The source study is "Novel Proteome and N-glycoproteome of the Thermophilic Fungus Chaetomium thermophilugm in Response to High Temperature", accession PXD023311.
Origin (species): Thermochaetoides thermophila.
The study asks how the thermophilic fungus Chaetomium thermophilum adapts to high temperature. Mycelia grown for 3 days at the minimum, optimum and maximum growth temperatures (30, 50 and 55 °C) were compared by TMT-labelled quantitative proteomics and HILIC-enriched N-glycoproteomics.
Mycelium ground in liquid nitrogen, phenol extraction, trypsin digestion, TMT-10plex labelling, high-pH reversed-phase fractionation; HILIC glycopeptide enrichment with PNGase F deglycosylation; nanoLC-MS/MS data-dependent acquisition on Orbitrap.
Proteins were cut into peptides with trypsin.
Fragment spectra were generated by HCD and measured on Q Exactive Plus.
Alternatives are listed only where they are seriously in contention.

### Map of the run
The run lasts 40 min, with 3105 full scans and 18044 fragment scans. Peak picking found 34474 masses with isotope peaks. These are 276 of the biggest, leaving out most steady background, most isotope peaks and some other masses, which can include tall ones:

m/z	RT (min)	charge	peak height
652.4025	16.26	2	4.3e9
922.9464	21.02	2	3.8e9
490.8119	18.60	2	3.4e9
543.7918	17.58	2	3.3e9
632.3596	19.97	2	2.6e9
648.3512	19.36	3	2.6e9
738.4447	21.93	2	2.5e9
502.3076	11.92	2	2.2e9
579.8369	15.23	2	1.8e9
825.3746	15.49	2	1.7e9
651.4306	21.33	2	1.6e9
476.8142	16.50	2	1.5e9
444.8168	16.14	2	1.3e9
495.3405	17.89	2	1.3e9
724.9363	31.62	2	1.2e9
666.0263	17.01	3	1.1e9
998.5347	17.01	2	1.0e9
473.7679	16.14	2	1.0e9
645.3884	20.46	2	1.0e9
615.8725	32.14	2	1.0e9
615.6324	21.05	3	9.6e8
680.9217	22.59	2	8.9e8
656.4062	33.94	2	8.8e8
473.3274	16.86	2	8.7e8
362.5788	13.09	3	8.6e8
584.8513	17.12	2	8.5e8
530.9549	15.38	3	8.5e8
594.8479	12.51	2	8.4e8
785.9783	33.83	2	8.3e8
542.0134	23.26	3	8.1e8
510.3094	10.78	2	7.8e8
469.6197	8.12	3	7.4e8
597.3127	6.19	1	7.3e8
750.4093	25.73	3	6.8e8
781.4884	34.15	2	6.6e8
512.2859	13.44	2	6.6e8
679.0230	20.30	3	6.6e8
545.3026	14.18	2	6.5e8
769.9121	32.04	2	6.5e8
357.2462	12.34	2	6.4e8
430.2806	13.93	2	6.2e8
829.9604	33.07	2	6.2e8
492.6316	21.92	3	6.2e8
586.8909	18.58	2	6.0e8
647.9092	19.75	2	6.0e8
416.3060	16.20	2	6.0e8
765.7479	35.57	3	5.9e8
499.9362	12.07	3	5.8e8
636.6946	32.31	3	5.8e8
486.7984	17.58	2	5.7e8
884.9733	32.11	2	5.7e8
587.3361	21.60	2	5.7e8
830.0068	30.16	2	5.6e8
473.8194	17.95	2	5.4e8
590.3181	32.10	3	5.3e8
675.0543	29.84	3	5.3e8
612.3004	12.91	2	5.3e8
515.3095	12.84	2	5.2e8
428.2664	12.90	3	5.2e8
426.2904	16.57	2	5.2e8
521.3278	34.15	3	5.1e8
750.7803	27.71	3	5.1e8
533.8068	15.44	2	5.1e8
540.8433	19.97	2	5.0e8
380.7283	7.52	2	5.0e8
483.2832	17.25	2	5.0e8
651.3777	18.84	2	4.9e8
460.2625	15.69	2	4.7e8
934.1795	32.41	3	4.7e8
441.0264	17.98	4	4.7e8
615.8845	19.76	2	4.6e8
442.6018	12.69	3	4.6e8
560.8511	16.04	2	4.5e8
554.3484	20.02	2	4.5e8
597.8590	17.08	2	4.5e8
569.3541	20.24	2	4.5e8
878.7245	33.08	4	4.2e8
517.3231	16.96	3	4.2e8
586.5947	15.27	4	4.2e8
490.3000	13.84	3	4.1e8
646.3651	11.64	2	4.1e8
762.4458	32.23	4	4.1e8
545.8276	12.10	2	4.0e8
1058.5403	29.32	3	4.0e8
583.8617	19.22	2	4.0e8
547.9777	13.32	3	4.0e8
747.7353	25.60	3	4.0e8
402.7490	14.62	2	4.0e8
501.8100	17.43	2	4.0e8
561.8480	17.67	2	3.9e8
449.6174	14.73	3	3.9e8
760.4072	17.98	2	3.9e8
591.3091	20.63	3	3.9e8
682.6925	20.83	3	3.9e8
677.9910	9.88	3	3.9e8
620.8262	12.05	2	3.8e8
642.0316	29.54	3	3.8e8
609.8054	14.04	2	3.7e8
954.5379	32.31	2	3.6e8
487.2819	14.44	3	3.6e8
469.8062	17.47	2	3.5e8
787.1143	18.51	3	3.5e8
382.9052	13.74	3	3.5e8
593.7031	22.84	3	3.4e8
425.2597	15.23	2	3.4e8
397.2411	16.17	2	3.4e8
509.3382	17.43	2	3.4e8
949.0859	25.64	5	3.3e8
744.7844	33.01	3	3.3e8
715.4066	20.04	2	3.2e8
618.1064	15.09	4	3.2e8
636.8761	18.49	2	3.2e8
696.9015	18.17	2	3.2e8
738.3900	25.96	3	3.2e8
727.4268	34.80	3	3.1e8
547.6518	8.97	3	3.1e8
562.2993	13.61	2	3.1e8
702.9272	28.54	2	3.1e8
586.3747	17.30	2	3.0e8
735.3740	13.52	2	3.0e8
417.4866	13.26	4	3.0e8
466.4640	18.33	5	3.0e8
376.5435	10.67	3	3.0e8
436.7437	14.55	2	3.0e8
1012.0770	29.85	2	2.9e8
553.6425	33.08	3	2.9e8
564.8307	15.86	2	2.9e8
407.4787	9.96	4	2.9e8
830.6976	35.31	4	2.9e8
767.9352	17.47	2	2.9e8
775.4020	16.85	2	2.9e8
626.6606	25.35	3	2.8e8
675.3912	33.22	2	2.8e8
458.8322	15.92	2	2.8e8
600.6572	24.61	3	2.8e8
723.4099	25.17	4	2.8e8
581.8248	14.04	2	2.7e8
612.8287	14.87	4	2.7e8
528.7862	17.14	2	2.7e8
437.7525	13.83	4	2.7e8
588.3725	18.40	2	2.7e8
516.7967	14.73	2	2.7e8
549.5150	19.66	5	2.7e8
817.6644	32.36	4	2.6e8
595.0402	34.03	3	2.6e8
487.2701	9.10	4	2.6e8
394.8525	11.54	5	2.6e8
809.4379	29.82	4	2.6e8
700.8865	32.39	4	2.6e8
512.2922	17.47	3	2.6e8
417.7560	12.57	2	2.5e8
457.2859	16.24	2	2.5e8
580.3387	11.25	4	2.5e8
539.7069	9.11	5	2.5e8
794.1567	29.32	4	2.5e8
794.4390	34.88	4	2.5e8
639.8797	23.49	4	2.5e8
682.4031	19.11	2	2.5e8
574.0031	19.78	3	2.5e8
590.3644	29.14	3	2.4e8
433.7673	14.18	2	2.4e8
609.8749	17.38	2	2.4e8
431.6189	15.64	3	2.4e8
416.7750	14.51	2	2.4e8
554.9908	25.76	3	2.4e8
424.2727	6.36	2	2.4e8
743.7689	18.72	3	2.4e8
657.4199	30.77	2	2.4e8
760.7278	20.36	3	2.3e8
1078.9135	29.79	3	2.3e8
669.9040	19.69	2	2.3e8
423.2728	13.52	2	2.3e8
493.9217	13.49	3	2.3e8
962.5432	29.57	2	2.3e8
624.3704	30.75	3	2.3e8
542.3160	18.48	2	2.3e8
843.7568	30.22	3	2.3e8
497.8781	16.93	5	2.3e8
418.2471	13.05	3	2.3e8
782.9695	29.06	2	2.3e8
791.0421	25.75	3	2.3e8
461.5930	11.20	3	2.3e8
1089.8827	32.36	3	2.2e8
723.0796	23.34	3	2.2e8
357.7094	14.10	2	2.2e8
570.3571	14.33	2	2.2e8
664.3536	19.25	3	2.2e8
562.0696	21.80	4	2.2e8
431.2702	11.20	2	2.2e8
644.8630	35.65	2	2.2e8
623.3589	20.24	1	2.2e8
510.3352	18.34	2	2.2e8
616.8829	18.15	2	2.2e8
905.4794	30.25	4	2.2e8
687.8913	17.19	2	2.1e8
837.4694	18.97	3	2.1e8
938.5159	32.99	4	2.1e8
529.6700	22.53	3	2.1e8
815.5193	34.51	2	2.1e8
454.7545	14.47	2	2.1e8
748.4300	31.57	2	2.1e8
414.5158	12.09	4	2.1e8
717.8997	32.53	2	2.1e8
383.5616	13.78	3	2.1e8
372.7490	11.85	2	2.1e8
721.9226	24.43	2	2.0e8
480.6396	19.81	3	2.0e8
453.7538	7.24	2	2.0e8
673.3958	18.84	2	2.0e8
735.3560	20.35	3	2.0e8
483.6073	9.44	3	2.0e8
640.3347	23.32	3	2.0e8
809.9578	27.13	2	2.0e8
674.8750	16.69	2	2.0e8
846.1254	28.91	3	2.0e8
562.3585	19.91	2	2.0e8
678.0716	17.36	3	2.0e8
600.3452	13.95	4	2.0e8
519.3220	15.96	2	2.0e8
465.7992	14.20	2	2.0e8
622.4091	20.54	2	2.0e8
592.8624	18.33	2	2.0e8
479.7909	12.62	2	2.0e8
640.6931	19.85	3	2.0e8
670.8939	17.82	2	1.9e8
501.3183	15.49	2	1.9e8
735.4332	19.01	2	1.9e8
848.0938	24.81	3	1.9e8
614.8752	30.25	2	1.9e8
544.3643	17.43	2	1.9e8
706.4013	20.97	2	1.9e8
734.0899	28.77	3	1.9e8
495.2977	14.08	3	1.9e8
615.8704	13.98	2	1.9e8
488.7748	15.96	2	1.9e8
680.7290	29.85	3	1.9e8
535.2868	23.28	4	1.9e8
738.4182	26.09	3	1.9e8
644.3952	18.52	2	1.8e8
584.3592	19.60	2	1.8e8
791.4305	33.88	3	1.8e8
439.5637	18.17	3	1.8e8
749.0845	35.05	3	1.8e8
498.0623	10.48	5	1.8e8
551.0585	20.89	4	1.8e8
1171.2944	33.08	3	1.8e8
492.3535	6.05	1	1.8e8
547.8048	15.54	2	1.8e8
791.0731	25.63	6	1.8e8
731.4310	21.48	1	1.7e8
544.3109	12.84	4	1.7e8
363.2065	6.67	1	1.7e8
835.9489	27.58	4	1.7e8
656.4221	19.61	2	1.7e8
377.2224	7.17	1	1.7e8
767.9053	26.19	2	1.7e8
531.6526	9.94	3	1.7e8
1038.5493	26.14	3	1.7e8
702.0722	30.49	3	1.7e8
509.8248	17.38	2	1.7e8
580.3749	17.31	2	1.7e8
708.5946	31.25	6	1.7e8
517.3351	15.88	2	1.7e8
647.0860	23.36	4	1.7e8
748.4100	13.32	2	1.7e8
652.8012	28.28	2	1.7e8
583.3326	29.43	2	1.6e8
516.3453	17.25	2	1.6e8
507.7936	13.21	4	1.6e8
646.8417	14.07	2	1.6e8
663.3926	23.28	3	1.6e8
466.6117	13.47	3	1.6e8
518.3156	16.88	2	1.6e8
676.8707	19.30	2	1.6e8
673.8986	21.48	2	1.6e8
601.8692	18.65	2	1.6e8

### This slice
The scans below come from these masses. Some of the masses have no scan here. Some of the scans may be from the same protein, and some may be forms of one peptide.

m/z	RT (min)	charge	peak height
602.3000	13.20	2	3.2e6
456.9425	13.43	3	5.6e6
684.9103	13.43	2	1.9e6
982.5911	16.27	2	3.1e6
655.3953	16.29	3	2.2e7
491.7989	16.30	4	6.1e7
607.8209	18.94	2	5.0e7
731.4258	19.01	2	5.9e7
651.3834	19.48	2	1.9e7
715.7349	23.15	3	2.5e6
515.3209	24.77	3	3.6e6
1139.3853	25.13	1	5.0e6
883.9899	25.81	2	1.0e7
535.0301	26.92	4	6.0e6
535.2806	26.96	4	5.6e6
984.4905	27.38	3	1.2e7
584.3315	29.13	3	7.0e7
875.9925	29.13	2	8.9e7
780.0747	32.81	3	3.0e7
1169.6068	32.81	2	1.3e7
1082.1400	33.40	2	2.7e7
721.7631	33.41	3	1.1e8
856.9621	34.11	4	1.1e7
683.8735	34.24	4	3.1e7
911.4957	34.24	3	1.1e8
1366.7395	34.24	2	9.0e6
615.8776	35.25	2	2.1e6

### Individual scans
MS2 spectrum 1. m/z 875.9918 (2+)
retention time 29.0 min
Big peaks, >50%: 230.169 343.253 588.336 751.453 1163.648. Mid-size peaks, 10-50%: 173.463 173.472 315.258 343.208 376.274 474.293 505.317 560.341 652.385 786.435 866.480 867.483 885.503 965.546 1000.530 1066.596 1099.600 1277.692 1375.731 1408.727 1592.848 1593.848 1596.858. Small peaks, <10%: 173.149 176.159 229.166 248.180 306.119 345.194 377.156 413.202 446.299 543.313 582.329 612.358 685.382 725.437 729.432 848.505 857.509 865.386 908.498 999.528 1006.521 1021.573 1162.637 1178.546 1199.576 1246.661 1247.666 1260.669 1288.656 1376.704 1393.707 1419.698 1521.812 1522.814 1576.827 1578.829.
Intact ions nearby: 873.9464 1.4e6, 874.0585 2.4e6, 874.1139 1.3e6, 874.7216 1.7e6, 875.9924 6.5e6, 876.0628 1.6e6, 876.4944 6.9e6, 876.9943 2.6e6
Shortlist: {"(tmt)-IMNPTVDVFEK(tmt)": "99%"}
Protein: O-acetylhomoserine aminocarboxypropyltransferase (CTHT_0008580, G0S034, Chaetomium thermophilum)
Assigned peaks: 230.17 tag ion, 315.26 a1, 343.25 b1, 376.27 y1, 413.20 PTVD internal, 446.30 a2, 474.29 b2, 505.32 y2, 560.34 a3, 582.33 y8^2+, 588.34 b3, 652.39 y3, 685.38 b4, 751.45 y4, 786.44 b5, 857.51 a6, 866.48 y5, 867.48 precursor-NH3^2+, 885.50 b6, 965.55 y6, 1000.53 b7, 1066.60 y7, 1099.60 b8, 1163.65 y8, 1246.66 b9, 1247.67 b9 13C, 1260.67 y9-NH3, 1277.69 y9, 1408.73 y10

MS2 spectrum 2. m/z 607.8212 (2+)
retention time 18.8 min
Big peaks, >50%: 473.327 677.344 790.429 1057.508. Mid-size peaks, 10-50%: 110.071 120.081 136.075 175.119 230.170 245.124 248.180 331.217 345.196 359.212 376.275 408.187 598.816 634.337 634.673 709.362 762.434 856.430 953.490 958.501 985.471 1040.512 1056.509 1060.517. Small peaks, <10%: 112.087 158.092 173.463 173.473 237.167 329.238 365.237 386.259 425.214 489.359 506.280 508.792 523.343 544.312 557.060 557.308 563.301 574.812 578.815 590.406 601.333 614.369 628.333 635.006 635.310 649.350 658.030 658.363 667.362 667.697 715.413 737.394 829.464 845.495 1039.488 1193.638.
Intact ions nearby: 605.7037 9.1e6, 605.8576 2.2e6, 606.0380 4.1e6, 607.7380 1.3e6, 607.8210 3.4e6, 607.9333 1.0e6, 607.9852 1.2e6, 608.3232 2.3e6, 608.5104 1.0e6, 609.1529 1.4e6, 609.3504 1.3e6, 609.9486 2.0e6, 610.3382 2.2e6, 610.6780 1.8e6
Shortlist: {"(tmt)-EFGNIYSR": "99%"}
Protein: O-acetylhomoserine aminocarboxypropyltransferase (CTHT_0008580, G0S034, Chaetomium thermophilum)
Assigned peaks: 112.09 imm(R-NH3), 120.08 imm(F), 136.08 imm(Y), 158.09 y1-NH3, 175.12 y1, 230.17 tag ion, 245.12 y2-NH3, 331.22 a1, 359.21 b1, 408.19 y3-NH3, 425.21 y3, 506.28 b2, 563.30 b3, 598.82 precursor-H2O^2+, 635.31 y5-NH3, 649.35 a4, 677.34 b4, 709.36 y6, 762.43 a5, 790.43 b5, 856.43 y7, 953.49 b6

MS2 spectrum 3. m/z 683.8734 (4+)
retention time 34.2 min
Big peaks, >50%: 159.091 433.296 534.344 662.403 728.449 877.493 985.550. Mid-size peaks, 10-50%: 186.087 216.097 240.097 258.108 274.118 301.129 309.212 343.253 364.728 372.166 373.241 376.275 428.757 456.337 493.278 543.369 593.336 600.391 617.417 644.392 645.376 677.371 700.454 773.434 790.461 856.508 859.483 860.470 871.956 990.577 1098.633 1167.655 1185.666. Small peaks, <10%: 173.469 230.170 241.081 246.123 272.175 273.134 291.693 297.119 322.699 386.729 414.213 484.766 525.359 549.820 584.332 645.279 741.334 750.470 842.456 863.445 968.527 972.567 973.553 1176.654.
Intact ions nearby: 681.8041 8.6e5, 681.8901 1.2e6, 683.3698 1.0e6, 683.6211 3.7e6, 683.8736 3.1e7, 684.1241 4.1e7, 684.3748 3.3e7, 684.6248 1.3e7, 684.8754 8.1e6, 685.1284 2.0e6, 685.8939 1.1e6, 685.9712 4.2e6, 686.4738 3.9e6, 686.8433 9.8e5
Shortlist: {"(tmt)-ILSGQQELSWANWISQQTGK(tmt)": "99%"}
Protein: Uncharacterized protein (CTHT_0011220, G0S0U0, Chaetomium thermophilum)
Assigned peaks: 159.09 imm(W), 186.09 GQ internal, 216.10 SQ internal, 230.17 tag ion, 240.10 QE-H2O internal, 246.12 SW-CO internal, 258.11 QE internal, 273.13 NW-CO internal, 274.12 SW internal, 301.13 NW internal, 322.70 y4-H2O^2+, 343.25 b1, 372.17 WAN internal, 376.28 y1, 386.73 y5-H2O^2+, 414.21 NWI internal, 433.30 y2, 456.34 b2, 525.36 b3-H2O, 534.34 y3, 543.37 b3, 600.39 b4, 644.39 y4-H2O, 645.38 y4-NH3, 662.40 y4, 700.45 a5, 728.45 b5, 773.43 y5-NH3, 790.46 y5, 856.51 b6, 859.48 y6-H2O, 860.47 y6-NH3, 877.49 y6, 968.53 b7-NH3, 972.57 y7-H2O, 973.55 y7-NH3, 985.55 b7, 990.58 y7, 1098.63 b8, 1167.66 b9-H2O, 1176.65 y8, 1185.67 b9

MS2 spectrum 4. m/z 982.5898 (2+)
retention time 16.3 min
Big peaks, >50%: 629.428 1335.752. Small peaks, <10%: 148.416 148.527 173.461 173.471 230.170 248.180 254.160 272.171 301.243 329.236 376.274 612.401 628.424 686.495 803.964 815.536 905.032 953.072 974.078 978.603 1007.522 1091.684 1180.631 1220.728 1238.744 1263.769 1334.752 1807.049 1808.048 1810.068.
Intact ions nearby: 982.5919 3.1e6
Shortlist: {"(tmt)-VK(tmt)EYIEDPRK(tmt)": "99%"}
Protein: dihydrolipoyllysine-residue succinyltransferase (CTHT_0048180, G0SAX9, Chaetomium thermophilum)
Assigned peaks: 230.17 tag ion, 254.16 PR internal, 301.24 a1, 329.24 b1, 376.27 y1, 612.40 y3-NH3, 629.43 y3, 686.50 b2, 815.54 b3, 974.08 precursor-NH3^2+, 978.60 b4, 1091.68 b5, 1220.73 b6, 1335.75 b7

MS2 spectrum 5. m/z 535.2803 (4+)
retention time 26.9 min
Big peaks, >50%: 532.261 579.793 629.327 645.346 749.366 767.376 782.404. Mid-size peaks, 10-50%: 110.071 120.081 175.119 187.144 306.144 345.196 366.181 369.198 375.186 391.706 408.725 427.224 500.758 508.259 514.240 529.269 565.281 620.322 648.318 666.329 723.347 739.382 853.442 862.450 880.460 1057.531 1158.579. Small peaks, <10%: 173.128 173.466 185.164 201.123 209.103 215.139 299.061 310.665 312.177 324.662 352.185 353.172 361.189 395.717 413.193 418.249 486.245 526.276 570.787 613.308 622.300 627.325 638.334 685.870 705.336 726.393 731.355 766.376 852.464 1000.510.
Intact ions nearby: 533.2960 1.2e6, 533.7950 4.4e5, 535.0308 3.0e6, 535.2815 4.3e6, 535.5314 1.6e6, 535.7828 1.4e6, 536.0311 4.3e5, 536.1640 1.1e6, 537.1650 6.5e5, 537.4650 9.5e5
Shortlist: {"(tmt)-DYGTTLVTGFAHIYGHR via the M+1 peak": "99%"}
Protein: methylcrotonoyl-CoA carboxylase (CTHT_0013320, G0S1E6, Chaetomium thermophilum)
Assigned peaks: 110.07 imm(H), 120.08 imm(F), 173.13 VT-CO internal, 175.12 y1, 187.14 TL-CO internal, 201.12 VT internal, 209.10 AH internal, 215.14 TL internal, 306.14 TGF internal, 312.18 y2, 345.20 b1, 369.20 y3, 391.71 y6^2+, 413.19 GFAH internal, 427.22 y7^2+, 500.76 y8^2+, 508.26 b2, 529.27 y9^2+, 532.26 y4, 565.28 b3, 570.79 y10-H2O^2+, 579.79 y10^2+, 620.32 y11-H2O^2+, 629.33 y11^2+, 638.33 a4, 645.35 y5, 648.32 b4-H2O, 666.33 b4, 685.87 y12^2+, 739.38 a5, 749.37 b5-H2O, 767.38 b5, 782.40 y6, 852.46 a6, 853.44 y7, 862.45 b6-H2O, 880.46 b6, 1000.51 y8, 1057.53 y9, 1158.58 y10

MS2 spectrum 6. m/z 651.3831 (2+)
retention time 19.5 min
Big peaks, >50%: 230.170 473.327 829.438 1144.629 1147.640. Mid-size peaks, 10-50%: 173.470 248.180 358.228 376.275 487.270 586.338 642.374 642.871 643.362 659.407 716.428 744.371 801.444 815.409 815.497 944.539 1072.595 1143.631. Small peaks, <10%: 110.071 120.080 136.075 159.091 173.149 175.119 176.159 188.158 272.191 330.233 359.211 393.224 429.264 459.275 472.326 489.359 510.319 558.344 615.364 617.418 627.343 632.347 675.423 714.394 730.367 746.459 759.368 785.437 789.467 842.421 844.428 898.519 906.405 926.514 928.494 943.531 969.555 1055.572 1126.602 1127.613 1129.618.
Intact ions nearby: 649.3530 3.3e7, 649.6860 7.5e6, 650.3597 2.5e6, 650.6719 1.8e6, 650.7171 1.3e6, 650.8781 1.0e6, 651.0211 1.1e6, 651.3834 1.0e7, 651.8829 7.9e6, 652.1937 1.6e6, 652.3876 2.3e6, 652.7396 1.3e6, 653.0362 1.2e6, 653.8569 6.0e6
Shortlist: {"(tmt)-QEVGWPK(tmt)": "99%"}
Protein: Delta(14)-sterol reductase (CTHT_0022090, G0S405, Chaetomium thermophilum)
Assigned peaks: 159.09 imm(W), 230.17 tag ion, 330.23 a1, 358.23 b1, 376.28 y1, 459.28 a2, 473.33 y2, 487.27 b2, 558.34 a3, 586.34 b3, 615.36 a4, 642.37 precursor-H2O^2+, 642.87 precursor-NH3^2+, 643.36 b4, 659.41 y3, 716.43 y4, 801.44 a5, 815.50 y5, 829.44 b5, 944.54 y6

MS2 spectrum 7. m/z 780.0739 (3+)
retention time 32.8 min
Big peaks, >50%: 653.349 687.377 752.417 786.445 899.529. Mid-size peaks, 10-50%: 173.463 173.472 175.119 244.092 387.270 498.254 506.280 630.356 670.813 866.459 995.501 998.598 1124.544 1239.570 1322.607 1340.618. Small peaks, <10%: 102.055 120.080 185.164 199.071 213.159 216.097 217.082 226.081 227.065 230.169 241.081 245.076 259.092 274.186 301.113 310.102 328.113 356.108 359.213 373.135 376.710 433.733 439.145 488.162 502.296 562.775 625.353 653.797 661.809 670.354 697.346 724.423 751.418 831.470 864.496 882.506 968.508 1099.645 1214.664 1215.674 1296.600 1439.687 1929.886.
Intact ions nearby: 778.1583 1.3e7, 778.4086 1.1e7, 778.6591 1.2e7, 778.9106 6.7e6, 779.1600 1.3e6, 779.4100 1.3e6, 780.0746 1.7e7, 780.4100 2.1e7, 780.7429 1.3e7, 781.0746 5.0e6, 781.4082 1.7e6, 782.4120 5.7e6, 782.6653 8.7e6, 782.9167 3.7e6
Shortlist: {"(tmt)-EFFVNEEDTVLVGQDLVR": "99%"}
Protein: dihydrolipoyllysine-residue succinyltransferase (CTHT_0048180, G0SAX9, Chaetomium thermophilum)
Assigned peaks: 102.06 imm(E), 120.08 imm(F), 175.12 y1, 185.16 VL-CO internal, 199.07 DT-H2O internal, 213.16 VL internal, 216.10 NE-CO internal, 217.08 DT internal, 226.08 NE-H2O internal, 227.07 ED-H2O internal, 230.17 tag ion, 241.08 EE-H2O internal, 244.09 NE internal, 245.08 ED internal, 259.09 EE internal, 274.19 y2, 301.11 GQD internal, 359.21 b1, 373.14 NEE internal, 387.27 y3, 488.16 NEED internal, 502.30 y4, 506.28 b2, 625.35 a3, 630.36 y5, 653.35 b3, 670.35 y6-NH3, 687.38 y6, 724.42 a4, 752.42 b4, 786.45 y7, 866.46 b5, 882.51 y8-NH3, 899.53 y8, 995.50 b6, 998.60 y9, 1099.65 y10, 1124.54 b7, 1214.66 y11, 1215.67 y11 13C, 1239.57 b8, 1322.61 b9-H2O, 1340.62 b9, 1439.69 b10

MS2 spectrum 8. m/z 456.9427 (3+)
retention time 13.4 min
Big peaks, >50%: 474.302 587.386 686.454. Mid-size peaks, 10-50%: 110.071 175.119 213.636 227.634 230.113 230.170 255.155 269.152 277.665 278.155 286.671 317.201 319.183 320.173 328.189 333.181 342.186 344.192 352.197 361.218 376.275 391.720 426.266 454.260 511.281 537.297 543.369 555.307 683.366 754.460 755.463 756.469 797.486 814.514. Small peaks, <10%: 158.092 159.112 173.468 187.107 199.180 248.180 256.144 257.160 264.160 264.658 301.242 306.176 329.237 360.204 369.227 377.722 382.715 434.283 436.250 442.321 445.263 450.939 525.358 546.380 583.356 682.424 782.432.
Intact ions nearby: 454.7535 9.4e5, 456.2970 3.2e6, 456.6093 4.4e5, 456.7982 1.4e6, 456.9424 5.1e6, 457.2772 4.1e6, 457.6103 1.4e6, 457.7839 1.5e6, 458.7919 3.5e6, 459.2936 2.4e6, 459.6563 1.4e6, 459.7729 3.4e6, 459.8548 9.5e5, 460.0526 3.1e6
Shortlist: {"(tmt)-SHTQVLISVR": "99%"}
Protein: Delta(14)-sterol reductase (CTHT_0022090, G0S405, Chaetomium thermophilum)
Assigned peaks: 110.07 imm(H), 158.09 y1-NH3, 159.11 SV-CO internal, 175.12 y1, 187.11 SV internal, 227.63 b2^2+, 230.11 TQ internal, 230.17 tag ion, 257.16 y2-NH3, 269.15 b3-H2O^2+, 278.16 b3^2+, 317.20 b1, 333.18 b4-H2O^2+, 342.19 b4^2+, 344.19 y3-NH3, 361.22 y3, 382.72 b5-H2O^2+, 391.72 b5^2+, 426.27 a2, 436.25 b2-H2O, 450.94 precursor-H2O^3+, 454.26 b2, 474.30 y4, 537.30 b3-H2O, 555.31 b3, 587.39 y5, 683.37 b4, 686.45 y6, 782.43 b5, 797.49 y7-NH3, 814.51 y7

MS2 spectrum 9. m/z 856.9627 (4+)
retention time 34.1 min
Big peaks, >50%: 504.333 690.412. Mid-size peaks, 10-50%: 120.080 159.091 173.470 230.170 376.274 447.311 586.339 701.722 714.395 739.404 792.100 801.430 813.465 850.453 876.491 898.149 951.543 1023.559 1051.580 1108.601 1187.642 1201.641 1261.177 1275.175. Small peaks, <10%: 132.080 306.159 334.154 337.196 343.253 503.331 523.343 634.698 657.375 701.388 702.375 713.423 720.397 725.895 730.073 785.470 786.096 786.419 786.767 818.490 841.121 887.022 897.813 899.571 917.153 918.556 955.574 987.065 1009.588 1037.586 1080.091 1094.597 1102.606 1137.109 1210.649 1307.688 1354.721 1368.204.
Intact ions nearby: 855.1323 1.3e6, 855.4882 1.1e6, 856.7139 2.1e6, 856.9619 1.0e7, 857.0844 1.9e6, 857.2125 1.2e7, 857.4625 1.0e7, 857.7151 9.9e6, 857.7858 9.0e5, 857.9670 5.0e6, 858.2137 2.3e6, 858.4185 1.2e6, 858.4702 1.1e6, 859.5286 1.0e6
Shortlist: {"(tmt)-LQDAGVPVLFRPLHEAEGGWFWWGAK(tmt)": "99%"}
Protein: Uncharacterized protein (CTHT_0011220, G0S0U0, Chaetomium thermophilum)
Assigned peaks: 120.08 imm(F), 159.09 imm(W), 230.17 tag ion, 306.16 WF-CO internal, 334.15 WF internal, 337.20 y4-NH3^2+, 343.25 b1, 376.27 y1, 447.31 y2, 504.33 y3, 586.34 b3, 634.70 b15^3+, 657.38 b4, 690.41 y4, 701.39 b17^3+, 701.72 b17^3+ 13C, 713.42 b11^2+, 714.40 b5, 720.40 b18^3+, 739.40 b19^3+, 785.47 a6, 801.43 b20^3+, 813.47 b6, 818.49 b13^2+, 850.45 b21^3+, 876.49 y5, 887.02 b14^2+, 951.54 b15^2+, 987.07 b16^2+, 1009.59 b8, 1023.56 y6, 1051.58 b17^2+, 1080.09 b18^2+, 1108.60 b19^2+, 1201.64 b20^2+, 1275.18 b21^2+, 1368.20 b22^2+

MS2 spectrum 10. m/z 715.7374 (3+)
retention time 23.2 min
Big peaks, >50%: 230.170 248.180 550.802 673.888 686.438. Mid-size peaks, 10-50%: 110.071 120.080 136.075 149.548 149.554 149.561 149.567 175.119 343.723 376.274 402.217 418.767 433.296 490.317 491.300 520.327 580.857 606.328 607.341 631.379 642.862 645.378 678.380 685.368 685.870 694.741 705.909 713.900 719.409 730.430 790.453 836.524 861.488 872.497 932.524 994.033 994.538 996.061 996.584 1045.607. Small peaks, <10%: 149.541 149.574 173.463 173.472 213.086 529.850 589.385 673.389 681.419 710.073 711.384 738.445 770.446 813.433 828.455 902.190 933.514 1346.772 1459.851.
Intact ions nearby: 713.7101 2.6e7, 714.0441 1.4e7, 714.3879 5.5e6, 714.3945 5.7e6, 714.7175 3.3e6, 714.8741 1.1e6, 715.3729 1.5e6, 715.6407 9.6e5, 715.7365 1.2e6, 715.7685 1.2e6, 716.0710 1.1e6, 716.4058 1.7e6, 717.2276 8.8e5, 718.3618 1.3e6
Shortlist: {"(tmt)-GDK(tmt)PEDIAAAIDDK(tmt)": "99%"}
Protein: O-acetylhomoserine aminocarboxypropyltransferase (CTHT_0008580, G0S034, Chaetomium thermophilum)
Assigned peaks: 230.17 tag ion, 376.27 y1, 402.22 b2, 491.30 y2, 550.80 b6^2+, 606.33 y3, 607.34 b7^2+, 642.86 b8^2+, 678.38 b9^2+, 713.90 b10^2+, 719.41 y4, 770.45 b11^2+, 790.45 y5, 861.49 y6, 872.50 y12^2+, 932.52 y7, 1045.61 y8

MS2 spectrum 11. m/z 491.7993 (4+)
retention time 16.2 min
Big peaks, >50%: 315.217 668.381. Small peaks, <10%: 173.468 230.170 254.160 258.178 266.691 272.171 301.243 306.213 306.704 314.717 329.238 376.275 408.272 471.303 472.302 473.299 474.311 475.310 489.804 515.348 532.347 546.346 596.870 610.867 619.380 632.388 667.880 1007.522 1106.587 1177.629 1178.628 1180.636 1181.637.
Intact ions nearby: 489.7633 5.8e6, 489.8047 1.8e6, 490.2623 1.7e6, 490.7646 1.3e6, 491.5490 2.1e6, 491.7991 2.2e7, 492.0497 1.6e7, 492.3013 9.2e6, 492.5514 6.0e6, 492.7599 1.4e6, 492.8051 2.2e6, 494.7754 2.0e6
Shortlist: {"(tmt)-VK(tmt)EYIEDPRK(tmt)": "99%"}
Protein: dihydrolipoyllysine-residue succinyltransferase (CTHT_0048180, G0SAX9, Chaetomium thermophilum)
Assigned peaks: 230.17 tag ion, 254.16 PR internal, 258.18 y2-NH3^2+, 266.69 y2^2+, 301.24 a1, 306.70 y3-NH3^2+, 315.22 y3^2+, 329.24 b1, 376.28 y1, 408.27 b3^2+, 489.80 b4^2+, 515.35 y2-NH3, 546.35 b5^2+, 610.87 b6^2+, 668.38 b7^2+

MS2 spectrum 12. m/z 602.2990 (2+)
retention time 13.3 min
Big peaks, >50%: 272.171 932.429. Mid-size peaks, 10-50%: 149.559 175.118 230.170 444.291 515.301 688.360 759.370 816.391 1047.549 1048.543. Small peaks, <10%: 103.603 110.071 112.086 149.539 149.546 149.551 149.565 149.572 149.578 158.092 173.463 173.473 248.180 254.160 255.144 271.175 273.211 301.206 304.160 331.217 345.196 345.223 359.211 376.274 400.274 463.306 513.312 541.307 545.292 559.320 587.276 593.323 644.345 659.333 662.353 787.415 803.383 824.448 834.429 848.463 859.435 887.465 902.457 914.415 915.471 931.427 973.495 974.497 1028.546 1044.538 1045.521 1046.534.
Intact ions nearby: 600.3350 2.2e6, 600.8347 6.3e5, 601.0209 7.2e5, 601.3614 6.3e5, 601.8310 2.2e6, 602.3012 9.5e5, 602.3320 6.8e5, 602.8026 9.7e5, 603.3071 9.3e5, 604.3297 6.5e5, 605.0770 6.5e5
Shortlist: {"(tmt)-EWNTGDPR": "60%"}
Protein: Pectinesterase (CTHT_0037600, G0S800, Chaetomium thermophilum), if the peptide is right
Assigned peaks: 112.09 imm(R-NH3), 158.09 y1-NH3, 175.12 y1, 230.17 tag ion, 254.16 y2-H2O, 255.14 y2-NH3, 272.17 y2, 331.22 a1, 359.21 b1, 545.29 b2, 659.33 b3, 914.42 b6-H2O, 932.43 b6

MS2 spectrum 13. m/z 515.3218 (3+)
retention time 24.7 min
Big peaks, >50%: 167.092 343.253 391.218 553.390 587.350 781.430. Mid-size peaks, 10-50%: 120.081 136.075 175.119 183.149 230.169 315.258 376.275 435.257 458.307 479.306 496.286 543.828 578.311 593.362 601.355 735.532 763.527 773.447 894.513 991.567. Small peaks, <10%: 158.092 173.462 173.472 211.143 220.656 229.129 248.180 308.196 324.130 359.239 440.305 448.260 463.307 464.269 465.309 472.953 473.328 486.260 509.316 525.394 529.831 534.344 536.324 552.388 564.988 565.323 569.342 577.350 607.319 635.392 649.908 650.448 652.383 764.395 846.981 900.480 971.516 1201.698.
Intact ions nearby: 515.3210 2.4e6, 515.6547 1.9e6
Shortlist: {"(tmt)-IPLPIH(cam)EVIAR": "90%"}
Protein: methylcrotonoyl-CoA carboxylase (CTHT_0013320, G0S1E6, Chaetomium thermophilum)
Assigned peaks: 158.09 y1-NH3, 175.12 y1, 183.15 PL-CO internal, 211.14 PL internal, 229.13 y2-NH3, 230.17 tag ion, 308.20 PLP internal, 315.26 a1, 324.13 H(cam)E internal, 343.25 b1, 359.24 y3, 391.22 y6^2+, 440.31 b2, 458.31 y4, 479.31 b6^2+, 496.29 y8^2+, 509.32 precursor-H2O^3+, 525.39 a3, 543.83 b7^2+, 553.39 b3, 569.34 y5-H2O, 587.35 y5, 593.36 b8^2+, 601.36 y10^2+, 649.91 b9^2+, 650.45 b4, 735.53 a5, 763.53 b5, 781.43 y6, 894.51 y7, 991.57 y8, 1201.70 y10

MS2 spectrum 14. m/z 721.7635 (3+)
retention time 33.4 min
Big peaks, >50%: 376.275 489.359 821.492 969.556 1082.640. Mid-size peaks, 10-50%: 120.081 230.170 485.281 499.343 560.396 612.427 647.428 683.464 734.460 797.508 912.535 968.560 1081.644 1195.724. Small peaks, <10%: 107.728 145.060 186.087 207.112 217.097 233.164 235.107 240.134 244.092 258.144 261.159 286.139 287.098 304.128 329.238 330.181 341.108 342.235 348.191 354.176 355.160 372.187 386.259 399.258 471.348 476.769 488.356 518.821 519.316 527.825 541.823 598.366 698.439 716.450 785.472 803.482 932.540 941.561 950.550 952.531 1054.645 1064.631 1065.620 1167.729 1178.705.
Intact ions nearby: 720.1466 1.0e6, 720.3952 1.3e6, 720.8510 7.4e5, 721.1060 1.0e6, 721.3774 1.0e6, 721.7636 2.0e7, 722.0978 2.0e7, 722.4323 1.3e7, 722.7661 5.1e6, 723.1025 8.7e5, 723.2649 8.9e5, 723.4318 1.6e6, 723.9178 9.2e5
Shortlist: {"(tmt)-VGILANN(deam)GILFSSSALK(tmt)": "99%"}
Protein: methylcrotonoyl-CoA carboxylase (CTHT_0013320, G0S1E6, Chaetomium thermophilum)
Assigned peaks: 120.08 imm(F), 186.09 AN internal, 207.11 FS-CO internal, 217.10 FS-H2O internal, 230.17 tag ion, 233.16 LF-CO internal, 235.11 FS internal, 261.16 LF internal, 286.14 N(deam)GI internal, 287.10 NN(deam)G internal, 329.24 b1, 330.18 LFS-H2O internal, 348.19 LFS internal, 376.28 y1, 386.26 b2, 471.35 a3, 489.36 y2, 499.34 b3, 560.40 y3, 612.43 b4, 647.43 y4, 683.46 b5, 716.45 y5-H2O, 734.46 y5, 797.51 b6, 803.48 y6-H2O, 821.49 y6, 912.54 b7, 941.56 a8, 950.55 y7-H2O, 952.53 b8-NH3, 968.56 y7, 969.56 b8, 1054.65 a9, 1064.63 b9-H2O, 1065.62 b9-NH3, 1081.64 y8, 1082.64 b9, 1167.73 a10, 1178.71 b10-NH3, 1195.72 b10

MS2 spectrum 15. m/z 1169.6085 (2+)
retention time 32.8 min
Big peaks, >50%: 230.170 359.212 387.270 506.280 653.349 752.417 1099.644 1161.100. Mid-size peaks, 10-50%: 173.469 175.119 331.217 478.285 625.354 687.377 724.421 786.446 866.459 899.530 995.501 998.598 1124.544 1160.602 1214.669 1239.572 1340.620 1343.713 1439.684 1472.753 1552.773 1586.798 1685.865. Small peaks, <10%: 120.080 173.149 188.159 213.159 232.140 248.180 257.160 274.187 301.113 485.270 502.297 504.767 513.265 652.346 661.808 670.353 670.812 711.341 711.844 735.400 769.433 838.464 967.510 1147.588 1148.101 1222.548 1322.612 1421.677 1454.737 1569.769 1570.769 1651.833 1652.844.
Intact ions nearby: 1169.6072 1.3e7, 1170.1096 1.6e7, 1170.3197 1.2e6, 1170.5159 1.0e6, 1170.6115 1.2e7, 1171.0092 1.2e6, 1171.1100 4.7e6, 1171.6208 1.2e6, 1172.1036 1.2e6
Same neutral mass as scan 7, at another charge and at about the same time. Recurring here: scan 7's y3, y4, y6, y7, y8, y9, y10 and y11.
Shortlist: {"(tmt)-EFFVNEEDTVLVGQDLVR": "99%"}
Protein: dihydrolipoyllysine-residue succinyltransferase (CTHT_0048180, G0SAX9, Chaetomium thermophilum)
Assigned peaks: 120.08 imm(F), 175.12 y1, 213.16 VL internal, 230.17 tag ion, 257.16 y2-NH3, 274.19 y2, 301.11 GQD internal, 331.22 a1, 359.21 b1, 387.27 y3, 478.29 a2, 485.27 y4-NH3, 502.30 y4, 506.28 b2, 625.35 a3, 653.35 b3, 670.35 y6-NH3, 687.38 y6, 724.42 a4, 752.42 b4, 786.45 y7, 838.46 a5, 866.46 b5, 899.53 y8, 967.51 a6, 995.50 b6, 998.60 y9, 1099.64 y10, 1124.54 b7, 1160.60 precursor-H2O^2+, 1161.10 precursor-NH3^2+, 1214.67 y11, 1222.55 b8-NH3, 1239.57 b8, 1322.61 b9-H2O, 1340.62 b9, 1343.71 y12, 1421.68 b10-H2O, 1439.68 b10, 1454.74 y13-H2O, 1472.75 y13, 1552.77 b11, 1569.77 y14-NH3, 1570.77 y14-NH3 13C, 1586.80 y14, 1651.83 b12, 1652.84 b12 13C, 1685.87 y15

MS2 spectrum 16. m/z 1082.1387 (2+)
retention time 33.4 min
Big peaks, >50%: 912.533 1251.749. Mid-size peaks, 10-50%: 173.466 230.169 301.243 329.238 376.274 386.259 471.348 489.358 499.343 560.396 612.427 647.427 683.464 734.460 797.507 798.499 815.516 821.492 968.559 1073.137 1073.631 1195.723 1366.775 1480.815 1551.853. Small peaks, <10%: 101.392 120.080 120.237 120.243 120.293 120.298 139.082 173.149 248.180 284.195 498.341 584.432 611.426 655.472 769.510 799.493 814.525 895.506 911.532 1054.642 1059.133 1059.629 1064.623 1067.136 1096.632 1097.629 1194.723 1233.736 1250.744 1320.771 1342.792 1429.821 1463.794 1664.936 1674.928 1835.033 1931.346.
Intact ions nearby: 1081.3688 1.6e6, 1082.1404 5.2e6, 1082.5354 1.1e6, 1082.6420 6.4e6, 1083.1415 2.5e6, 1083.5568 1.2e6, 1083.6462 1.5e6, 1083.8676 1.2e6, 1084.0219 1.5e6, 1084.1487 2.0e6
Same neutral mass as scan 14, in a different charge state and at about the same time. Shared peaks include scan 14's b10, y1, y2, y3, y4, y5, y6 and y7.
Shortlist: {"(tmt)-VGILANN(deam)GILFSSSALK(tmt)": "99%"}
Protein: methylcrotonoyl-CoA carboxylase (CTHT_0013320, G0S1E6, Chaetomium thermophilum)
Assigned peaks: 120.08 imm(F), 230.17 tag ion, 284.20 GIL internal, 301.24 a1, 329.24 b1, 376.27 y1, 386.26 b2, 471.35 a3, 489.36 y2, 499.34 b3, 560.40 y3, 584.43 a4, 612.43 b4, 647.43 y4, 655.47 a5, 683.46 b5, 734.46 y5, 769.51 a6, 797.51 b6, 821.49 y6, 895.51 b7-NH3, 912.53 b7, 968.56 y7, 1064.62 b9-H2O, 1073.14 precursor-H2O^2+, 1073.63 precursor-NH3^2+, 1194.72 y9, 1195.72 b10, 1233.74 y10-H2O, 1251.75 y10, 1342.79 b11, 1366.78 y11, 1429.82 b12, 1463.79 y12-NH3, 1480.82 y12, 1551.85 y13, 1664.94 y14, 1674.93 b15, 1835.03 y16

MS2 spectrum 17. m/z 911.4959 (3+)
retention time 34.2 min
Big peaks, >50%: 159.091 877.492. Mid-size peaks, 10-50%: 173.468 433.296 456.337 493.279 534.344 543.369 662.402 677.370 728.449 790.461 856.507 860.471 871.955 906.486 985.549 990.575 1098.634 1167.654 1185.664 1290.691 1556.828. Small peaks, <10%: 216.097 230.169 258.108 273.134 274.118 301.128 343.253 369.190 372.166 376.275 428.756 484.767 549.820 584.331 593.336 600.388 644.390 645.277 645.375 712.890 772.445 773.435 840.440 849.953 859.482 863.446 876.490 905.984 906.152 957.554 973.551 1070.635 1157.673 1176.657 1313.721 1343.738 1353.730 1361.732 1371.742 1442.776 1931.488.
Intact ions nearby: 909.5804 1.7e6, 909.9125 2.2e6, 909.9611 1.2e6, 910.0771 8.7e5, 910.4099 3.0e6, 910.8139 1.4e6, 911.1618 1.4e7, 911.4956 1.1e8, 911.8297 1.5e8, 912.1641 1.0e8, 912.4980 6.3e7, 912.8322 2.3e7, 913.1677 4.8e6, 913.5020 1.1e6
Same neutral mass as scan 3, in a different charge state and at about the same time. Recurring here: that scan's y1, y2, y3, y4, y5, y6, y7 and y8.
Shortlist: {"(tmt)-ILSGQQELSWANWISQQTGK(tmt)": "99%"}
Protein: Uncharacterized protein (CTHT_0011220, G0S0U0, Chaetomium thermophilum)
Assigned peaks: 159.09 imm(W), 216.10 SQ internal, 230.17 tag ion, 258.11 QE internal, 273.13 NW-CO internal, 274.12 SW internal, 301.13 NW internal, 343.25 b1, 372.17 WAN internal, 376.28 y1, 433.30 y2, 456.34 b2, 534.34 y3, 543.37 b3, 600.39 b4, 644.39 y4-H2O, 645.38 y4-NH3, 662.40 y4, 728.45 b5, 772.45 y5-H2O, 773.44 y5-NH3, 790.46 y5, 856.51 b6, 859.48 y6-H2O, 860.47 y6-NH3, 877.49 y6, 957.55 a7, 973.55 y7-NH3, 985.55 b7, 990.58 y7, 1070.64 a8, 1098.63 b8, 1157.67 a9, 1167.65 b9-H2O, 1176.66 y8, 1185.66 b9, 1290.69 y9, 1353.73 b10-H2O, 1361.73 y10, 1371.74 b10, 1442.78 b11, 1556.83 b12

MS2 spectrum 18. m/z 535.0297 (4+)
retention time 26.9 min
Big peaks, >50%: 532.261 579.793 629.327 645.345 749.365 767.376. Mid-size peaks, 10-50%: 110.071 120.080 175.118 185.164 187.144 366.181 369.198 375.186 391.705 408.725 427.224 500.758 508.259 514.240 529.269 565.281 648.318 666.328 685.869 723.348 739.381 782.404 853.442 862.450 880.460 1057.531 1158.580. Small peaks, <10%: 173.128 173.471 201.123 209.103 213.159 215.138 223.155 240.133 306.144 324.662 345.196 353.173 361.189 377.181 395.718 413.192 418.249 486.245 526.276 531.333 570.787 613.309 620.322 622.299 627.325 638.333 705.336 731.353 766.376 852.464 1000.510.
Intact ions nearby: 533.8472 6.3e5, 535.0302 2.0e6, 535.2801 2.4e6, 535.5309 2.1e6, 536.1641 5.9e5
Shortlist: {"(tmt)-DYGTTLVTGFAHIYGHR": "99%"}
Protein: methylcrotonoyl-CoA carboxylase (CTHT_0013320, G0S1E6, Chaetomium thermophilum)
Assigned peaks: 110.07 imm(H), 120.08 imm(F), 173.13 VT-CO internal, 175.12 y1, 185.16 LV-CO internal, 187.14 TL-CO internal, 201.12 VT internal, 209.10 AH internal, 213.16 LV internal, 215.14 TL internal, 306.14 TGF internal, 345.20 b1, 369.20 y3, 377.18 TGFA internal, 391.71 y6^2+, 413.19 GFAH internal, 427.22 y7^2+, 500.76 y8^2+, 508.26 b2, 529.27 y9^2+, 532.26 y4, 565.28 b3, 570.79 y10-H2O^2+, 579.79 y10^2+, 620.32 y11-H2O^2+, 629.33 y11^2+, 638.33 a4, 645.35 y5, 648.32 b4-H2O, 666.33 b4, 685.87 y12^2+, 739.38 a5, 749.37 b5-H2O, 767.38 b5, 782.40 y6, 852.46 a6, 853.44 y7, 862.45 b6-H2O, 880.46 b6, 1000.51 y8, 1057.53 y9, 1158.58 y10

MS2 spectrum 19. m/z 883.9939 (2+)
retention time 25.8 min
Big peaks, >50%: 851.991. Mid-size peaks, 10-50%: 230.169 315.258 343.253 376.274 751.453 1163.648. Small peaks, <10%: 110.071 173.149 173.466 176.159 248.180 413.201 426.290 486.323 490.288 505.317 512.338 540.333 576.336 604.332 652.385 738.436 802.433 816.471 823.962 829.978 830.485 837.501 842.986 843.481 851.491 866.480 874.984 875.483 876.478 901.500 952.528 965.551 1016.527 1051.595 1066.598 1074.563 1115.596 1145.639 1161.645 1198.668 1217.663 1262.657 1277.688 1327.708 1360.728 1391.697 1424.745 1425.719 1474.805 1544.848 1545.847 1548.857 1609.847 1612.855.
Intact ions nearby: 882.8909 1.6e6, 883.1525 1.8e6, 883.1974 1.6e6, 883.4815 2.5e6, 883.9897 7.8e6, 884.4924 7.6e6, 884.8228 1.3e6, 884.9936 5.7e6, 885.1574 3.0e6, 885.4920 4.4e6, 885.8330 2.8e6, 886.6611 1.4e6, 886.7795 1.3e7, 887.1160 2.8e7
Against scan 1, the neutral mass is about 16.00 Da heavier. The peaks in common include scan 1's y2, y3, y4, y5, y6, y7, y8 and y9. Shifted by that mass: that scan's b2 to 490.29, b3 to 604.33, b5 to 802.43, b6 to 901.50, b7 to 1016.53.
Shortlist: {"(tmt)-IM(ox)NPTVDVFEK(tmt)": "99%"}
Protein: O-acetylhomoserine aminocarboxypropyltransferase (CTHT_0008580, G0S034, Chaetomium thermophilum)
Assigned peaks: 230.17 tag ion, 315.26 a1, 343.25 b1, 376.27 y1, 413.20 PTVD internal, 426.29 b2-CH4SO, 490.29 b2, 505.32 y2, 540.33 b3-CH4SO, 576.34 a3, 604.33 b3, 652.39 y3, 738.44 b5-CH4SO, 751.45 y4, 802.43 b5, 837.50 b6-CH4SO, 851.99 precursor-CH4SO^2+, 866.48 y5, 874.98 precursor-H2O^2+, 875.48 precursor-NH3^2+, 901.50 b6, 952.53 b7-CH4SO, 965.55 y6, 1016.53 b7, 1051.60 b8-CH4SO, 1066.60 y7, 1115.60 b8, 1145.64 y8-H2O, 1163.65 y8, 1198.67 b9-CH4SO, 1262.66 b9, 1277.69 y9, 1327.71 b10-CH4SO, 1360.73 y10-CH4SO, 1391.70 b10

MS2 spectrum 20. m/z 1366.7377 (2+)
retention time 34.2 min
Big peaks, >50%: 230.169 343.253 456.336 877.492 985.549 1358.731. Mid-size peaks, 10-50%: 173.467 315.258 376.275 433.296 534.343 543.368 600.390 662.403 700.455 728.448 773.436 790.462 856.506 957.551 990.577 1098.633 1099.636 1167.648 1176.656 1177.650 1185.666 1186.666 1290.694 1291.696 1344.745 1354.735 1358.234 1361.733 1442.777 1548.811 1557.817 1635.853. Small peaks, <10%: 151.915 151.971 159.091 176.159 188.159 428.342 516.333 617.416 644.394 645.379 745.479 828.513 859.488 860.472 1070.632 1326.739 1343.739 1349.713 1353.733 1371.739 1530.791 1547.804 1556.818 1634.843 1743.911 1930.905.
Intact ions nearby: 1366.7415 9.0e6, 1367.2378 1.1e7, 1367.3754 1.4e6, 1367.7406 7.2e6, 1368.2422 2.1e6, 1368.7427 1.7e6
Same neutral mass as scan 3, in a different charge state and at about the same time. Recurring here: that scan's y1, y2, y3, y4, y5, y6, y7 and y8.
Shortlist: {"(tmt)-ILSGQQELSWANWISQQTGK(tmt)": "99%"}
Protein: Uncharacterized protein (CTHT_0011220, G0S0U0, Chaetomium thermophilum)
Assigned peaks: 159.09 imm(W), 230.17 tag ion, 315.26 a1, 343.25 b1, 376.28 y1, 428.34 a2, 433.30 y2, 456.34 b2, 516.33 y3-H2O, 534.34 y3, 543.37 b3, 600.39 b4, 644.39 y4-H2O, 645.38 y4-NH3, 662.40 y4, 700.46 a5, 728.45 b5, 773.44 y5-NH3, 790.46 y5, 828.51 a6, 856.51 b6, 859.49 y6-H2O, 860.47 y6-NH3, 877.49 y6, 957.55 a7, 985.55 b7, 990.58 y7, 1070.63 a8, 1098.63 b8, 1099.64 b8 13C, 1167.65 b9-H2O, 1176.66 y8, 1177.65 y8 13C, 1185.67 b9, 1186.67 b9 13C, 1290.69 y9, 1291.70 y9 13C, 1343.74 a10, 1344.75 a10 13C, 1353.73 b10-H2O, 1354.74 b10-H2O 13C, 1358.23 precursor-NH3^2+, 1358.73 precursor-NH3^2+ 13C, 1361.73 y10, 1371.74 b10, 1442.78 b11, 1530.79 y11-NH3, 1547.80 y11, 1548.81 y11 13C, 1556.82 b12, 1634.84 y12, 1635.85 y12 13C

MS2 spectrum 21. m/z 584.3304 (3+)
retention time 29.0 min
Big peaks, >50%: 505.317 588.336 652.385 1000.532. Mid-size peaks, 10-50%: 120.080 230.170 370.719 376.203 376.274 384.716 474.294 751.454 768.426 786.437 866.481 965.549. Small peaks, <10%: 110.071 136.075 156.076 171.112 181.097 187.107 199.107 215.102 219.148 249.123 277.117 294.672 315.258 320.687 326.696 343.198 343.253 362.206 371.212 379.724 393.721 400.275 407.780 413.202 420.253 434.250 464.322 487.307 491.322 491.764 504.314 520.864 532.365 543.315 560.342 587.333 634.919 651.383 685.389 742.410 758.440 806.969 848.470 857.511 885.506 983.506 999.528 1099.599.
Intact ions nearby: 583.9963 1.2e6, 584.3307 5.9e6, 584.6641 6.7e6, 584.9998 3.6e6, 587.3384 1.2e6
The same neutral mass as scan 1, in a different charge state and at about the same time. Recurring here: that scan's b7, b8, y1, y2, y3, y4, y5 and y6.
Shortlist: {"(tmt)-IMNPTVDVFEK(tmt)": "99%"}
Protein: O-acetylhomoserine aminocarboxypropyltransferase (CTHT_0008580, G0S034, Chaetomium thermophilum)
Assigned peaks: 120.08 imm(F), 171.11 PT-CO internal, 181.10 PT-H2O internal, 187.11 VD-CO internal, 199.11 PT internal, 215.10 VD internal, 230.17 tag ion, 249.12 FE-CO internal, 277.12 FE internal, 315.26 a1, 326.70 y3^2+, 343.25 b1, 376.27 y1, 413.20 PTVD internal, 474.29 b2, 487.31 y2-H2O, 505.32 y2, 560.34 a3, 588.34 b3, 652.39 y3, 685.39 b4, 751.45 y4, 758.44 a5, 768.43 b5-H2O, 786.44 b5, 848.47 y5-H2O, 857.51 a6, 866.48 y5, 885.51 b6, 965.55 y6, 983.51 b7-NH3, 1000.53 b7, 1099.60 b8

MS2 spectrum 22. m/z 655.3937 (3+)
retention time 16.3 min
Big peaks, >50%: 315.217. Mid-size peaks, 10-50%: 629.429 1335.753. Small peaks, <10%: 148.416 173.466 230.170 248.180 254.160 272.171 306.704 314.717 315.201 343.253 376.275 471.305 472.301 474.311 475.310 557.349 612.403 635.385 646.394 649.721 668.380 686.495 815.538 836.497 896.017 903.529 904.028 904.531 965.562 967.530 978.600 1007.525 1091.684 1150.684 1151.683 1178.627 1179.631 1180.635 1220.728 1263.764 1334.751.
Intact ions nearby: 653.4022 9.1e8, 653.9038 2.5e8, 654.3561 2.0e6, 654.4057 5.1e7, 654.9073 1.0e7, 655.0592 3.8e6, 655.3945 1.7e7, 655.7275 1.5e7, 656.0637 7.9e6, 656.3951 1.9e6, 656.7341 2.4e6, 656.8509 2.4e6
The same neutral mass as scan 4, in a different charge state and at about the same time. Shared peaks include that scan's b2, b3, b4, b5, b6, b7, y1 and y3.
Shortlist: {"(tmt)-VK(tmt)EYIEDPRK(tmt)": "99%"}
Protein: dihydrolipoyllysine-residue succinyltransferase (CTHT_0048180, G0SAX9, Chaetomium thermophilum)
Assigned peaks: 230.17 tag ion, 254.16 PR internal, 306.70 y3-NH3^2+, 315.22 y3^2+, 376.28 y1, 612.40 y3-NH3, 629.43 y3, 649.72 precursor-NH3^3+, 668.38 b7^2+, 686.50 b2, 815.54 b3, 978.60 b4, 1091.68 b5, 1220.73 b6, 1335.75 b7

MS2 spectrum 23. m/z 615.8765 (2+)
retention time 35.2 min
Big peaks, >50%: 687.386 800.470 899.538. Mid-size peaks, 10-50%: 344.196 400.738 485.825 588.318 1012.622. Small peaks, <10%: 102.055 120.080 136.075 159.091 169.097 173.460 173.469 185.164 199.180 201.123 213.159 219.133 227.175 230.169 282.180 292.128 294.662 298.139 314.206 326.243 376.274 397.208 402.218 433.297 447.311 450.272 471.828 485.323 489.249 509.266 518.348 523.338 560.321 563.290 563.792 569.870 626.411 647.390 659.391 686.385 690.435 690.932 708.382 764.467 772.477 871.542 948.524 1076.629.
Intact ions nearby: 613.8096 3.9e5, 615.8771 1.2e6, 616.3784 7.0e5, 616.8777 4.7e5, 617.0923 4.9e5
Shortlist: {"(tmt)-GDSVVIVLLS": "99%"}
Protein: Delta(14)-sterol reductase (CTHT_0022090, G0S405, Chaetomium thermophilum)
Assigned peaks: 185.16 VI-CO internal, 199.18 LL-CO internal, 201.12 y2-H2O, 213.16 VI internal, 219.13 y2, 227.18 LL internal, 230.17 tag ion, 314.21 y3-H2O, 326.24 IVL internal, 402.22 b2, 489.25 b3, 560.32 a4, 588.32 b4, 659.39 a5, 687.39 b5, 772.48 a6, 800.47 b6, 871.54 a7, 899.54 b7, 1012.62 b8

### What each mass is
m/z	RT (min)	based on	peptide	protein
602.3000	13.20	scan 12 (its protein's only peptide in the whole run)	(tmt)-EWNTGDPR (uncertain)	Pectinesterase (G0S800), if the peptide is right (rests on one peptide)
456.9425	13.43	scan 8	(tmt)-SHTQVLISVR	Delta(14)-sterol reductase (G0S405)
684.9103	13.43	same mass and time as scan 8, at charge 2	(tmt)-SHTQVLISVR	Delta(14)-sterol reductase (G0S405)
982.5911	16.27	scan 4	(tmt)-VK(tmt)EYIEDPRK(tmt)	dihydrolipoyllysine-residue succinyltransferase (G0SAX9)
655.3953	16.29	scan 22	(tmt)-VK(tmt)EYIEDPRK(tmt)	dihydrolipoyllysine-residue succinyltransferase (G0SAX9)
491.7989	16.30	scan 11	(tmt)-VK(tmt)EYIEDPRK(tmt)	dihydrolipoyllysine-residue succinyltransferase (G0SAX9)
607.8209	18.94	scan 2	(tmt)-EFGNIYSR	O-acetylhomoserine aminocarboxypropyltransferase (G0S034)
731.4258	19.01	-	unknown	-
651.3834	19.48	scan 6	(tmt)-QEVGWPK(tmt)	Delta(14)-sterol reductase (G0S405)
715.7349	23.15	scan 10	(tmt)-GDK(tmt)PEDIAAAIDDK(tmt)	O-acetylhomoserine aminocarboxypropyltransferase (G0S034)
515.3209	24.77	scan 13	(tmt)-IPLPIH(cam)EVIAR	methylcrotonoyl-CoA carboxylase (G0S1E6)
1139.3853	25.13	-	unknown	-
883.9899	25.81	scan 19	(tmt)-IM(ox)NPTVDVFEK(tmt)	O-acetylhomoserine aminocarboxypropyltransferase (G0S034)
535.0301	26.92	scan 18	(tmt)-DYGTTLVTGFAHIYGHR	methylcrotonoyl-CoA carboxylase (G0S1E6)
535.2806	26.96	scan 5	(tmt)-DYGTTLVTGFAHIYGHR via the M+1 peak	methylcrotonoyl-CoA carboxylase (G0S1E6)
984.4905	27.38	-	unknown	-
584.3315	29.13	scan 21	(tmt)-IMNPTVDVFEK(tmt)	O-acetylhomoserine aminocarboxypropyltransferase (G0S034)
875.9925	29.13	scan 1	(tmt)-IMNPTVDVFEK(tmt)	O-acetylhomoserine aminocarboxypropyltransferase (G0S034)
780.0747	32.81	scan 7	(tmt)-EFFVNEEDTVLVGQDLVR	dihydrolipoyllysine-residue succinyltransferase (G0SAX9)
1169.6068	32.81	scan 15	(tmt)-EFFVNEEDTVLVGQDLVR	dihydrolipoyllysine-residue succinyltransferase (G0SAX9)
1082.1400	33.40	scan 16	(tmt)-VGILANN(deam)GILFSSSALK(tmt)	methylcrotonoyl-CoA carboxylase (G0S1E6)
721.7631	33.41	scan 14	(tmt)-VGILANN(deam)GILFSSSALK(tmt)	methylcrotonoyl-CoA carboxylase (G0S1E6)
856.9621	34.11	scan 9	(tmt)-LQDAGVPVLFRPLHEAEGGWFWWGAK(tmt)	Uncharacterized protein (G0S0U0)
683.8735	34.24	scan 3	(tmt)-ILSGQQELSWANWISQQTGK(tmt)	Uncharacterized protein (G0S0U0)
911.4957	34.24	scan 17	(tmt)-ILSGQQELSWANWISQQTGK(tmt)	Uncharacterized protein (G0S0U0)
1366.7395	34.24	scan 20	(tmt)-ILSGQQELSWANWISQQTGK(tmt)	Uncharacterized protein (G0S0U0)
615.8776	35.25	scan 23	(tmt)-GDSVVIVLLS	Delta(14)-sterol reductase (G0S405)

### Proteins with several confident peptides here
- Scans 1, 2, 10, 19 and 21: 3 peptides of O-acetylhomoserine aminocarboxypropyltransferase (CTHT_0008580, G0S034, Chaetomium thermophilum). These scans cover residues 52-70 and 135-148 of its 439 residues.
- Scans 3, 9, 17 and 20: 2 peptides of Uncharacterized protein (CTHT_0011220, G0S0U0, Chaetomium thermophilum). These scans cover residues 184-203 and 304-329 of its 461 residues.
- Scans 4, 7, 11, 15 and 22: 2 peptides of dihydrolipoyllysine-residue succinyltransferase (CTHT_0048180, G0SAX9, Chaetomium thermophilum). These scans cover residues 96-113 and 408-417 of its 420 residues.
- Scans 5, 13, 14, 16 and 18: 3 peptides of methylcrotonoyl-CoA carboxylase (CTHT_0013320, G0S1E6, Chaetomium thermophilum). These scans cover residues 387-397 and 410-443 of its 613 residues.
- Scans 6, 8 and 23: 3 peptides of Delta(14)-sterol reductase (CTHT_0022090, G0S405, Chaetomium thermophilum). These scans cover residues 66-72, 520-529 and 583-592 of its 592 residues.